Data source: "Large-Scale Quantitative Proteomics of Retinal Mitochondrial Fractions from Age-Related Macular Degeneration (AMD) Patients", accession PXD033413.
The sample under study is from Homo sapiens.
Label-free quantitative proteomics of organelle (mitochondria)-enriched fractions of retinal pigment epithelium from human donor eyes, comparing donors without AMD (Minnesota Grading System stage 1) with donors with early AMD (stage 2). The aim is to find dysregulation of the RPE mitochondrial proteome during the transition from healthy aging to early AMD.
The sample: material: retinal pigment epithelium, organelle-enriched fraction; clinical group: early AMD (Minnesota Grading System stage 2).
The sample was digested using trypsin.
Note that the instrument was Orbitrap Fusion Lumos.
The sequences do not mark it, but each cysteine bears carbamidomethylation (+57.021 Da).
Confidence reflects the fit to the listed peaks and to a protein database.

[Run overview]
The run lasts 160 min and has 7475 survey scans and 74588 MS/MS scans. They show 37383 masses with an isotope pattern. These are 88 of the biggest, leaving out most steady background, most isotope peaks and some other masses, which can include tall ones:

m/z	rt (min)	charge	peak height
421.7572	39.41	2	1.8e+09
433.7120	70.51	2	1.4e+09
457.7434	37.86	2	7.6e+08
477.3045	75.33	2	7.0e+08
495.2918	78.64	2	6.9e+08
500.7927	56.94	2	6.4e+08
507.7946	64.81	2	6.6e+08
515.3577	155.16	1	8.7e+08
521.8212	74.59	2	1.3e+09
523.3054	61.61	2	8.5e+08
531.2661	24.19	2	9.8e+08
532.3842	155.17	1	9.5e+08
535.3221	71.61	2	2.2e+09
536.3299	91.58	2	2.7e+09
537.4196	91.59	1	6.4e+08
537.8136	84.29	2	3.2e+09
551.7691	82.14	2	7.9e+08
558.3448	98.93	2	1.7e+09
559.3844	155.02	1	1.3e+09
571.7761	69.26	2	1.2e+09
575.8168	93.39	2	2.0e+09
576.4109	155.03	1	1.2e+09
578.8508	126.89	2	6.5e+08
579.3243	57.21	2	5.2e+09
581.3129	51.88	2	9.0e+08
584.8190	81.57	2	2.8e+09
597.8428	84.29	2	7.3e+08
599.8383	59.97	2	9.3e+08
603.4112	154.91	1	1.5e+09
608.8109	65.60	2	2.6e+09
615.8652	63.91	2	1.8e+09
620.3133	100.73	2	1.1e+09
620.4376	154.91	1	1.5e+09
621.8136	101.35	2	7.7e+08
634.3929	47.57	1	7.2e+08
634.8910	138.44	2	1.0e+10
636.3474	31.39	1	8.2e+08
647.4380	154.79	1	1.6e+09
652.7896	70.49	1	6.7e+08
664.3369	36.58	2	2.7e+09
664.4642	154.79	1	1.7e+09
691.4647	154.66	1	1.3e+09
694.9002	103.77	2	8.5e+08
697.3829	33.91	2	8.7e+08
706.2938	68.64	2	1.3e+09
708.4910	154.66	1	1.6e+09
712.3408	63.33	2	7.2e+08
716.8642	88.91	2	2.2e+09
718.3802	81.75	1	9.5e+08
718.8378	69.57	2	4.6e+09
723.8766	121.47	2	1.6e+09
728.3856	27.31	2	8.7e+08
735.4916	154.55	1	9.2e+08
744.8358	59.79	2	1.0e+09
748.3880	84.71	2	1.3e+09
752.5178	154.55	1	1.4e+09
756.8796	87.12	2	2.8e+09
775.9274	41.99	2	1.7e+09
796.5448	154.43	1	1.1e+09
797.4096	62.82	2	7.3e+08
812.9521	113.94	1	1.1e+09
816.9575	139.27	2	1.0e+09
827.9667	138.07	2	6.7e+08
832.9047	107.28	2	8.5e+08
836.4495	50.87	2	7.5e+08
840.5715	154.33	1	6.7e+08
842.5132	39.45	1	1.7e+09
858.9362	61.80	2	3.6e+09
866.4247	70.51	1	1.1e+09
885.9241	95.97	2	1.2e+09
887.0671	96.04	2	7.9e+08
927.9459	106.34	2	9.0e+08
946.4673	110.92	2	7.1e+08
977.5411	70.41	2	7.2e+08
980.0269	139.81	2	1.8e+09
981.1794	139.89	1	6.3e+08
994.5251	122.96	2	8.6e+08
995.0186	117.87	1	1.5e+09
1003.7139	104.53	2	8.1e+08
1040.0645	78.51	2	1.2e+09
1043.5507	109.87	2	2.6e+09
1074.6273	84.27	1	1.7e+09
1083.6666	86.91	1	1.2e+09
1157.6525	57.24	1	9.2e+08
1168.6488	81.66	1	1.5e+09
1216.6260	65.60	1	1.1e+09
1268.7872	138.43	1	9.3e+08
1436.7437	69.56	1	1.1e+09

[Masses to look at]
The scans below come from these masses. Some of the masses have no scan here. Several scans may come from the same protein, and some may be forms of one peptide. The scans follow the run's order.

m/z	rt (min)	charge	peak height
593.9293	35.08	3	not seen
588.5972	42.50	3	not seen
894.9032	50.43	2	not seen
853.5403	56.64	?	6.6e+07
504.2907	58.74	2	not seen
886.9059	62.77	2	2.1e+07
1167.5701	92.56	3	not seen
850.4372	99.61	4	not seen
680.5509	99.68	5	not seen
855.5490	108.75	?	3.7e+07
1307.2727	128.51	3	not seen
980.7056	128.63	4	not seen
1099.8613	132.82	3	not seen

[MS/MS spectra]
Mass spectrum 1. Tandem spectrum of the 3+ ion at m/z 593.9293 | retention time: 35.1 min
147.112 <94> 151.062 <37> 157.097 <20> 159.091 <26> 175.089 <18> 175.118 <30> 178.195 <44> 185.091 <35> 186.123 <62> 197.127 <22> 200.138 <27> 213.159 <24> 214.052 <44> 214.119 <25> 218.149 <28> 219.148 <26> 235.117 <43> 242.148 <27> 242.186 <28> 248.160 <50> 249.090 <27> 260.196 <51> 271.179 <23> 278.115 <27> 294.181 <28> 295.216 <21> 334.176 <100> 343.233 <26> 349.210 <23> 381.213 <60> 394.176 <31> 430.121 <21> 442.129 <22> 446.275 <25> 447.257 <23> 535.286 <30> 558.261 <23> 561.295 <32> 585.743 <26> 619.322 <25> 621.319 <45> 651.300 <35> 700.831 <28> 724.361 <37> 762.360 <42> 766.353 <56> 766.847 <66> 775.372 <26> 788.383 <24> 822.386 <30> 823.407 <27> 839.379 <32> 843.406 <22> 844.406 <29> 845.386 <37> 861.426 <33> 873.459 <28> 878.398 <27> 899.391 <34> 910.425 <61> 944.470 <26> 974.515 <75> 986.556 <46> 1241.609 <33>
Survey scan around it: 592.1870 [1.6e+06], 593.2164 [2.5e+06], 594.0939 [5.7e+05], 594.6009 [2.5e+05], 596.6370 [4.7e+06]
Peptide candidates:
* TM[+15.9949]MVNCHAHFWTTK (99%)
Ion assignments: 147.11 is y(1) | 248.16 is y(2) | 349.21 is y(3) | 535.29 is y(4) | 651.30 is y(10)++ | 700.83 is y(11)++ | 766.35 is y(12)++ | 249.09 is b(2) | 185.09 is b(2)-CH4SO | 159.09 is imm(W)
Probable co-eluting peptide: YNADYDLSAR (2+, m/z 594.27): 175.12 is y(1) | 278.12 is b(2) | 446.28 is y(4) | 561.30 is y(5) | 724.36 is y(6) | 910.43 is y(8)

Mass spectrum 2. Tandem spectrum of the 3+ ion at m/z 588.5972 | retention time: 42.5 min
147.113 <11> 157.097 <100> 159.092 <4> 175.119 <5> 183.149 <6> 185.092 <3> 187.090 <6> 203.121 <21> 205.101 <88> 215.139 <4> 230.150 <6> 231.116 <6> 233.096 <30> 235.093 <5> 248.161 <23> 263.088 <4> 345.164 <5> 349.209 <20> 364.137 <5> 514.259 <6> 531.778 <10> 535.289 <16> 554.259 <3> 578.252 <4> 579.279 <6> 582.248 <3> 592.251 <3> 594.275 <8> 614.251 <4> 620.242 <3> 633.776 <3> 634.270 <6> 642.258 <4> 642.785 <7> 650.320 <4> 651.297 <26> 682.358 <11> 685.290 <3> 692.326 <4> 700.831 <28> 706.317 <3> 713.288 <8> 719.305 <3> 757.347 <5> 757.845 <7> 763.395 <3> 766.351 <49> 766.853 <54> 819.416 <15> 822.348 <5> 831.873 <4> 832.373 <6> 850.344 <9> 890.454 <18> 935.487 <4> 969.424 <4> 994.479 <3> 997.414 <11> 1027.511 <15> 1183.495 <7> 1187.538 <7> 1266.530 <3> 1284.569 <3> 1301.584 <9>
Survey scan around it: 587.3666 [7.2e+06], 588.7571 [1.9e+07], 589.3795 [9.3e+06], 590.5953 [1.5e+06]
Relative to scan 1, this peptide measures about 16.00 Da lighter. Shared peaks include that scan's y(1), y(2), y(3), y(4), y(10)++, y(11)++ and y(12)++. Moved by the same mass: scan 1's b(2) to 233.10.
Peptide candidates:
* TMMVNCHAHFWTTK (99%)
Ion assignments: 147.11 is y(1) | 248.16 is y(2) | 349.21 is y(3) | 535.29 is y(4) | 682.36 is y(5) | 819.42 is y(6) | 890.45 is y(7) | 1027.51 is y(8) | 514.26 is y(8)++ | 1187.54 is y(9) | 594.28 is y(9)++ | 1301.58 is y(10) | 651.30 is y(10)++ | 700.83 is y(11)++ | 766.35 is y(12)++ | 831.87 is y(13)++ | 233.10 is b(2) | 364.14 is b(3) | 230.15 is y(2)-H2O | 1284.57 is y(10)-NH3 | 642.79 is y(10)-NH3++ | 757.35 is y(12)-H2O++ | 757.85 is y(12)-NH3++ | 205.10 is a(2) | 203.12 is internal MV-CO | 231.12 is internal MV | 235.09 is internal MM-CO | 263.09 is internal MM | 159.09 is imm(W) | 766.85 is y(12)++ M+1 | 832.37 is y(13)++ M+1

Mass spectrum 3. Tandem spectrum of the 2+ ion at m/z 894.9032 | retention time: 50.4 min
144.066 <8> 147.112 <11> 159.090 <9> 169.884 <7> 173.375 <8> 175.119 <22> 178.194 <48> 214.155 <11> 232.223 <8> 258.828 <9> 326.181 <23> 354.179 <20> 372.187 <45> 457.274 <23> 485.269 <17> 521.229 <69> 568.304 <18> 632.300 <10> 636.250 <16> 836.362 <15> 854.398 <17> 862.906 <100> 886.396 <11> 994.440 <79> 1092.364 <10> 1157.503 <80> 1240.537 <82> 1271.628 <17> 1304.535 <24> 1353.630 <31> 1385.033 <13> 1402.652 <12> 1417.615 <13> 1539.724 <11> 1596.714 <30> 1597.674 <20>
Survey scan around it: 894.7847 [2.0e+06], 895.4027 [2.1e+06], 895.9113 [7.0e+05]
Peptide candidates:
* KGADIM[+15.9949]YTGTVDCWR (99%)
Ion assignments: 175.12 is y(1) | 521.23 is y(3) | 636.25 is y(4) | 836.36 is y(6) | 994.44 is y(8) | 1157.50 is y(9) | 1304.54 is y(10) | 1417.62 is y(11) | 372.19 is b(4) | 485.27 is b(5) | 632.30 is b(6) | 1240.54 is y(10)-CH4SO | 1353.63 is y(11)-CH4SO | 1596.71 is y(14)-CH4SO | 354.18 is b(4)-H2O | 568.30 is b(6)-CH4SO | 1597.67 is b(14)-NH3 | 457.27 is a(5) | 862.91 is precursor-CH4SO++ | 886.40 is precursor-NH3++ | 159.09 is imm(W)

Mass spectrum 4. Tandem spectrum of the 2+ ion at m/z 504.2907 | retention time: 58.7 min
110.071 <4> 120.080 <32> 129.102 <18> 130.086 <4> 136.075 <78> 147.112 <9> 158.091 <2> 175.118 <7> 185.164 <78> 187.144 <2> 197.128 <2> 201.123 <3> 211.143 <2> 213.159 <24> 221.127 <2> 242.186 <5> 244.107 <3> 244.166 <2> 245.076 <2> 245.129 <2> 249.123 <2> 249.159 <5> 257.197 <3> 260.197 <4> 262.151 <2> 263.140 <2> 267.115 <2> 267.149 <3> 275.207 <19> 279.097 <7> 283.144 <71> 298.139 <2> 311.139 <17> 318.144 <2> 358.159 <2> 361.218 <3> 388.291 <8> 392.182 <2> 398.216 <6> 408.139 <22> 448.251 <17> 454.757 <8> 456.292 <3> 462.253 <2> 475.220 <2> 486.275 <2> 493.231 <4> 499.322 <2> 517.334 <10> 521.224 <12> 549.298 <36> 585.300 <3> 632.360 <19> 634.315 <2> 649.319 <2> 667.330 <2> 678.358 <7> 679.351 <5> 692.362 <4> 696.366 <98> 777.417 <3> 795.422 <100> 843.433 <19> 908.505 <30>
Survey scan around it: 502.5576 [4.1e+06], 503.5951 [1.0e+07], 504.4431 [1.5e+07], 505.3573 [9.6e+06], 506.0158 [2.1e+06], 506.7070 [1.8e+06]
Peptide candidates:
* VLYDEIKK (50%)
* VLYDELKK (50%)
These differ only by I and L, which have the same mass.
Ion assignments for the leading candidate: 147.11 is y(1) | 275.21 is y(2) | 388.29 is y(3) | 517.33 is y(4) | 632.36 is y(5) | 795.42 is y(6) | 398.22 is y(6)++ | 908.51 is y(7) | 454.76 is y(7)++ | 213.16 is b(2) | 129.10 is y(1)-H2O | 130.09 is y(1)-NH3 | 257.20 is y(2)-H2O | 499.32 is y(4)-H2O | 777.42 is y(6)-H2O | 185.16 is a(2) | 242.19 is internal IK | 245.08 is internal DE | 279.10 is internal YD | 358.16 is internal DEI | 392.18 is internal LYD | 408.14 is internal YDE | 521.22 is internal LYDE | 136.08 is imm(Y)

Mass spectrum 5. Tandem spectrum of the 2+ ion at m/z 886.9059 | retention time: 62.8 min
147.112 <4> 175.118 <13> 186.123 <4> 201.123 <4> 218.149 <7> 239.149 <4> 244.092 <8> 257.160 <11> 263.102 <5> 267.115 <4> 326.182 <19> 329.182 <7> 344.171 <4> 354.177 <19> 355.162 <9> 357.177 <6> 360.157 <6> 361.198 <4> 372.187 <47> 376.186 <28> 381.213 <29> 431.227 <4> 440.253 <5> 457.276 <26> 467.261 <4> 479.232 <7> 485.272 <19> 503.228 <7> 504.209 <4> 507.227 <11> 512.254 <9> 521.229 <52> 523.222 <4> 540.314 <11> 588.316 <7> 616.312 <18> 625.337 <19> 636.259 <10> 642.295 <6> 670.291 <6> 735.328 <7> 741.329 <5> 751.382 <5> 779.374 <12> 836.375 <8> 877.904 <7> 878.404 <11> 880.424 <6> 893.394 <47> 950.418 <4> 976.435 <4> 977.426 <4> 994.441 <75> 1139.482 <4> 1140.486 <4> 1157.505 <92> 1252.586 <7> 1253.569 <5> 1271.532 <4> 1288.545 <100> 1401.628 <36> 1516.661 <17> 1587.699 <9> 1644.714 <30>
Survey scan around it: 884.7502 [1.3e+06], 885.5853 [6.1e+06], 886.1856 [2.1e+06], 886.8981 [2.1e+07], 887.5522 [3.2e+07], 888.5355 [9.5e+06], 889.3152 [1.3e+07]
Relative to scan 3, the neutral mass is about 15.99 Da lighter. Recurring here: that scan's b(4), b(5), y(1), y(3), y(4), y(6), y(8) and y(9). Shifted by that mass: scan 3's b(6) to 616.31, y(10) to 1288.55, y(11) to 1401.63.
Peptide candidates:
* KGADIMYTGTVDCWR (99%)
Ion assignments: 175.12 is y(1) | 361.20 is y(2) | 521.23 is y(3) | 636.26 is y(4) | 735.33 is y(5) | 836.38 is y(6) | 893.39 is y(7) | 994.44 is y(8) | 1157.51 is y(9) | 1288.55 is y(10) | 1401.63 is y(11) | 1516.66 is y(12) | 1587.70 is y(13) | 1644.71 is y(14) | 186.12 is b(2) | 257.16 is b(3) | 372.19 is b(4) | 485.27 is b(5) | 616.31 is b(6) | 779.37 is b(7) | 880.42 is b(8) | 1252.59 is b(12) | 344.17 is y(2)-NH3 | 976.44 is y(8)-H2O | 1140.49 is y(9)-NH3 | 239.15 is b(3)-H2O | 354.18 is b(4)-H2O | 355.16 is b(4)-NH3 | 467.26 is b(5)-H2O | 457.28 is a(5) | 588.32 is a(6) | 751.38 is a(7) | 877.90 is precursor-H2O++ | 878.40 is precursor-NH3++ | 201.12 is internal TV | 244.09 is internal GAD | 357.18 is internal GADI | 360.16 is internal DIM | 523.22 is internal DIMY

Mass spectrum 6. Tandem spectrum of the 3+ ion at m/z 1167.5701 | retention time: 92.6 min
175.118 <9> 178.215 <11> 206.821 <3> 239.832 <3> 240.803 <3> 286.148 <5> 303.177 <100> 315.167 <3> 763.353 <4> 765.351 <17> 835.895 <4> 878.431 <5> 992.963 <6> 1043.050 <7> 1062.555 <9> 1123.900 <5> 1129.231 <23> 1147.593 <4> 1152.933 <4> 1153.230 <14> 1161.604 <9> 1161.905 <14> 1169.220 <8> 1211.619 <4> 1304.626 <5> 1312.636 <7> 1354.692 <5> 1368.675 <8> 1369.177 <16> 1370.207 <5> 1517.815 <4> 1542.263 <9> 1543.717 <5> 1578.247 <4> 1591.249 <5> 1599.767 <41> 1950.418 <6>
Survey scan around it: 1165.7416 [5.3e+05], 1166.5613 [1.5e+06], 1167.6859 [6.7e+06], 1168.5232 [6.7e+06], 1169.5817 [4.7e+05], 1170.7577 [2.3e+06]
Peptide candidates:
* REKGAPPPGEPGLSHSGSEQPEQTGLLMGGASGGAR at M+1 (60%)
Ion assignments: 175.12 is y(1) | 303.18 is y(3) | 763.35 is y(9) | 1147.59 is y(13) | 1543.72 is y(33)++ | 286.15 is b(2) | 1312.64 is b(26)++ | 1369.18 is b(27)++ | 315.17 is internal EKG

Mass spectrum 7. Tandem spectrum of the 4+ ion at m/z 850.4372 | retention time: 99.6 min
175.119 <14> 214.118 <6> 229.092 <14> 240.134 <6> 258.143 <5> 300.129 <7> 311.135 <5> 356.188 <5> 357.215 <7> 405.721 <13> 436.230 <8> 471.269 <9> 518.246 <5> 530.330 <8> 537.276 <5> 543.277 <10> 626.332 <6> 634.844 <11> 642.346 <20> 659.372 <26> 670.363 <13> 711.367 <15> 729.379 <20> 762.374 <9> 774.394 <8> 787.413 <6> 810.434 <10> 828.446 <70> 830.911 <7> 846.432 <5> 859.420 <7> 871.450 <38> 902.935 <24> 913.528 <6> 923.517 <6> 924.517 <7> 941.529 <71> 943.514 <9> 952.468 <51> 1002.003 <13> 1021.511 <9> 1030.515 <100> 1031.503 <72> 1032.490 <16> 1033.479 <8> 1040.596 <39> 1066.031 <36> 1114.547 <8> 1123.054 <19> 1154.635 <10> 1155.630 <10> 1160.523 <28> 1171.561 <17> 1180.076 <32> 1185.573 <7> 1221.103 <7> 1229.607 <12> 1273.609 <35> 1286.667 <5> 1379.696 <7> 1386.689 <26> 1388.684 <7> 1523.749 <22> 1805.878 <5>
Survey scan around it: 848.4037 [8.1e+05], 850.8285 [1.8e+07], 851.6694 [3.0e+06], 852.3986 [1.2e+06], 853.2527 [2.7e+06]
Peptide candidates:
* KEVGEVSVLVNNAGVVSGHHLLECPDELIER (99%)
Ion assignments: 175.12 is y(1) | 530.33 is y(4) | 659.37 is y(5) | 774.39 is y(6) | 871.45 is y(7) | 436.23 is y(7)++ | 1160.52 is y(9) | 1273.61 is y(10) | 1386.69 is y(11) | 1523.75 is y(12) | 762.37 is y(12)++ | 830.91 is y(13)++ | 859.42 is y(14)++ | 902.94 is y(15)++ | 952.47 is y(16)++ | 1002.00 is y(17)++ | 1030.52 is y(18)++ | 1066.03 is y(19)++ | 1123.05 is y(20)++ | 1180.08 is y(21)++ | 1229.61 is y(22)++ | 258.14 is b(2) | 357.22 is b(3) | 543.28 is b(5) | 642.35 is b(6) | 729.38 is b(7) | 828.45 is b(8) | 941.53 is b(9) | 471.27 is b(9)++ | 1040.60 is b(10) | 1154.64 is b(11) | 634.84 is b(12)++ | 670.36 is b(13)++ | 1021.51 is y(18)-H2O++ | 1114.55 is y(20)-NH3++ | 1171.56 is y(21)-NH3++ | 1221.10 is y(22)-NH3++ | 240.13 is b(2)-H2O | 711.37 is b(7)-H2O | 356.19 is b(7)-H2O++ | 810.43 is b(8)-H2O | 405.72 is b(8)-H2O++ | 923.52 is b(9)-H2O | 626.33 is b(12)-NH3++ | 214.12 is internal VN | 229.09 is internal NN | 300.13 is internal NNA | 924.52 is b(9)-H2O M+1 | 1155.63 is b(11) M+1

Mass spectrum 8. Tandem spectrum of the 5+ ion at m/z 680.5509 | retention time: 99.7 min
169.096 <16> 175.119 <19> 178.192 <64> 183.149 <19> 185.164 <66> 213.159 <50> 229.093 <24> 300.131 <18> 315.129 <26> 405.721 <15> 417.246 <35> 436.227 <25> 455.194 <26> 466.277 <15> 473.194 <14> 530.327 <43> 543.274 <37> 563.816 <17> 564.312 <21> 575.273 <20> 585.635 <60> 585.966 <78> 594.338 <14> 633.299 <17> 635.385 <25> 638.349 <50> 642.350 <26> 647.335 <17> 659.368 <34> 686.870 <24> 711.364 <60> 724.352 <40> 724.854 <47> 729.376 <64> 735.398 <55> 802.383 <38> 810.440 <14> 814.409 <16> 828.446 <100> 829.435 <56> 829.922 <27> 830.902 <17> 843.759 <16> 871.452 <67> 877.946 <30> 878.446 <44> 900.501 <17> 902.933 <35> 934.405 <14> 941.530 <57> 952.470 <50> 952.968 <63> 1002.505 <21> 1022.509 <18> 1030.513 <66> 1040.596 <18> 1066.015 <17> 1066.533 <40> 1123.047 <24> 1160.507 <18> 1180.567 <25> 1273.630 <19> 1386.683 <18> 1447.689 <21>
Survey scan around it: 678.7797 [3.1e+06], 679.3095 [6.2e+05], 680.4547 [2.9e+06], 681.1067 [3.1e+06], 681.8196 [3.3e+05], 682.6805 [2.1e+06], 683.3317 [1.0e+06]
Same neutral mass as scan 7, at another charge and at about the same time. Shared peaks include that scan's y(10), y(11), y(13)++, y(15)++, y(16)++, y(18)++, y(19)++ and y(20)++.
Peptide candidates:
* KEVGEVSVLVNNAGVVSGHHLLECPDELIER (99%)
Ion assignments: 175.12 is y(1) | 417.25 is y(3) | 530.33 is y(4) | 659.37 is y(5) | 871.45 is y(7) | 436.23 is y(7)++ | 1160.51 is y(9) | 1273.63 is y(10) | 1386.68 is y(11) | 830.90 is y(13)++ | 902.93 is y(15)++ | 952.47 is y(16)++ | 1030.51 is y(18)++ | 1066.02 is y(19)++ | 1123.05 is y(20)++ | 543.27 is b(5) | 642.35 is b(6) | 729.38 is b(7) | 828.45 is b(8) | 941.53 is b(9) | 1040.60 is b(10) | 711.36 is b(7)-H2O | 810.44 is b(8)-H2O | 405.72 is b(8)-H2O++ | 185.16 is internal VL-CO | 213.16 is internal VL | 229.09 is internal NN | 300.13 is internal NNA | 952.97 is y(16)++ M+1

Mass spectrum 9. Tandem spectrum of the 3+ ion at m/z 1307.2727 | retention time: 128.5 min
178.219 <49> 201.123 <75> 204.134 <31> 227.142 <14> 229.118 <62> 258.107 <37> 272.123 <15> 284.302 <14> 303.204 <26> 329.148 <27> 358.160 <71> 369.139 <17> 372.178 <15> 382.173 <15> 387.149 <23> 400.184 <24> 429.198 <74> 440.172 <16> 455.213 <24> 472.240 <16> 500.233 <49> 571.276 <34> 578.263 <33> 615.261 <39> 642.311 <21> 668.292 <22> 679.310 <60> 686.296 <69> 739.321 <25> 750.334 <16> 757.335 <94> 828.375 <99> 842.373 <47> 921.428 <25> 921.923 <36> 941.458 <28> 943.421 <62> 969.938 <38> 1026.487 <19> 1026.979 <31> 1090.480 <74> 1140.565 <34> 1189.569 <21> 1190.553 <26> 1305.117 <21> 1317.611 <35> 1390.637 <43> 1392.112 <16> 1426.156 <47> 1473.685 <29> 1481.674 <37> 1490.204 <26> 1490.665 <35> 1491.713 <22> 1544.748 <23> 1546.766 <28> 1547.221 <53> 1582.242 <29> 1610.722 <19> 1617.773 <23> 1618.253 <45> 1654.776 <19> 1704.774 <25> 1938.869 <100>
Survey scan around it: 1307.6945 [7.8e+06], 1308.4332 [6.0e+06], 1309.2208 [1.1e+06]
Peptide candidates:
* DLEAADAAALQAGNGEEEILPHCNLQVFTYTCDVGK (99%)
Ion assignments: 204.13 is y(2) | 303.20 is y(3) | 578.26 is y(5) | 679.31 is y(6) | 842.37 is y(7) | 943.42 is y(8) | 1090.48 is y(9) | 1189.57 is y(10) | 1317.61 is y(11) | 1544.75 is y(13) | 1704.77 is y(14) | 921.43 is y(15)++ | 1938.87 is y(16) | 969.94 is y(16)++ | 1026.49 is y(17)++ | 1305.12 is y(22)++ | 1390.64 is y(24)++ | 1426.16 is y(25)++ | 1490.20 is y(26)++ | 1582.24 is y(28)++ | 1617.77 is y(29)++ | 229.12 is b(2) | 358.16 is b(3) | 429.20 is b(4) | 500.23 is b(5) | 615.26 is b(6) | 686.30 is b(7) | 757.34 is b(8) | 828.38 is b(9) | 941.46 is b(10) | 1140.57 is b(12) | 1481.67 is y(26)-NH3++ | 668.29 is b(7)-H2O | 739.32 is b(8)-H2O | 201.12 is a(2) | 472.24 is a(5) | 258.11 is internal AAD | 272.12 is internal EAA | 329.15 is internal AADA | 372.18 is internal EEI | 387.15 is internal EAAD | 750.33 is internal PHCNLQ | 921.92 is y(15)++ M+1

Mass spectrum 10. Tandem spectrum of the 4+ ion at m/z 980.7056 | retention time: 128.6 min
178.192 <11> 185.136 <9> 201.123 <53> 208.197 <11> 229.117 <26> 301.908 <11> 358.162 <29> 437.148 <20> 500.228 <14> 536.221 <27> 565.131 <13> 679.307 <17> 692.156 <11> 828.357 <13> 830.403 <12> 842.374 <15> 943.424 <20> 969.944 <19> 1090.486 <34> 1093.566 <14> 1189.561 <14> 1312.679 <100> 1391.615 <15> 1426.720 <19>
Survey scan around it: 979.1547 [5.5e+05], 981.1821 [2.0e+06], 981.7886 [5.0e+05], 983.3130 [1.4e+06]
The same neutral mass as scan 9, in a different charge state and at about the same time. Shared peaks include scan 9's b(5), b(9), y(6), y(7), y(8), y(9), y(10) and y(16)++.
Peptide candidates:
* DLEAADAAALQAGNGEEEILPHCNLQVFTYTCDVGK (90%)
Ion assignments: 679.31 is y(6) | 842.37 is y(7) | 943.42 is y(8) | 1090.49 is y(9) | 1189.56 is y(10) | 969.94 is y(16)++ | 229.12 is b(2) | 358.16 is b(3) | 500.23 is b(5) | 828.36 is b(9) | 201.12 is a(2)

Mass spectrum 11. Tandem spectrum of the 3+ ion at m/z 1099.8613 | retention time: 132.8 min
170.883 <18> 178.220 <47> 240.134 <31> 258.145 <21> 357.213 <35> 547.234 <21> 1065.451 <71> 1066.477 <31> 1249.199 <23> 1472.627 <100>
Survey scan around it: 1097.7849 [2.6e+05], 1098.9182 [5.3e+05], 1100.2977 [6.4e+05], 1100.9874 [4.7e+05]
Peptide candidates:
* ASVVIPVTGDSEGATVQLTPYFPTCGSDCIR (60%)
Ion assignments: 1065.45 is y(9) | 1472.63 is y(12) | 258.15 is b(3) | 357.21 is b(4) | 240.13 is b(3)-H2O

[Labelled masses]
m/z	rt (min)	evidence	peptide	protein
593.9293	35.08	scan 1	TM[+15.9949]MVNCHAHFWTTK	RDH10
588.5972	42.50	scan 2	TMMVNCHAHFWTTK	RDH10
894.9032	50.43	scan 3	KGADIM[+15.9949]YTGTVDCWR	SLC25A4 (or a close relative)
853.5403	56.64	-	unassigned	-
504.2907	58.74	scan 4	VLYDEIKK (I or L uncertain)	SLC25A4 (or a close relative)
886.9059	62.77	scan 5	KGADIMYTGTVDCWR	SLC25A4 (or a close relative)
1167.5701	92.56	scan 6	REKGAPPPGEPGLSHSGSEQPEQTGLLMGGASGGAR at M+1 (uncertain)	BCAM, if the peptide is right
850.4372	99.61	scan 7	KEVGEVSVLVNNAGVVSGHHLLECPDELIER	RDH10
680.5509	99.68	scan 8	KEVGEVSVLVNNAGVVSGHHLLECPDELIER	RDH10
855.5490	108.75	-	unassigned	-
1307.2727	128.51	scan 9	DLEAADAAALQAGNGEEEILPHCNLQVFTYTCDVGK	RDH10
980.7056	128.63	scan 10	DLEAADAAALQAGNGEEEILPHCNLQVFTYTCDVGK	RDH10
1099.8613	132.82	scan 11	ASVVIPVTGDSEGATVQLTPYFPTCGSDCIR (uncertain)	IL17RB, if the peptide is right

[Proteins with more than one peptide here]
- Scans 1, 2, 7, 8, 9 and 10: 3 peptides of Retinol dehydrogenase 10 (RDH10, Q8IZV5). These scans cover residues 86-121 and 134-178 of its 341 residues.
- Scans 3, 4 and 5: 2 peptides of ADP/ATP translocase 1 (SLC25A4, P12235). These scans cover residues 245-259 and 289-296 of its 298 residues. Each could also come from a close relative.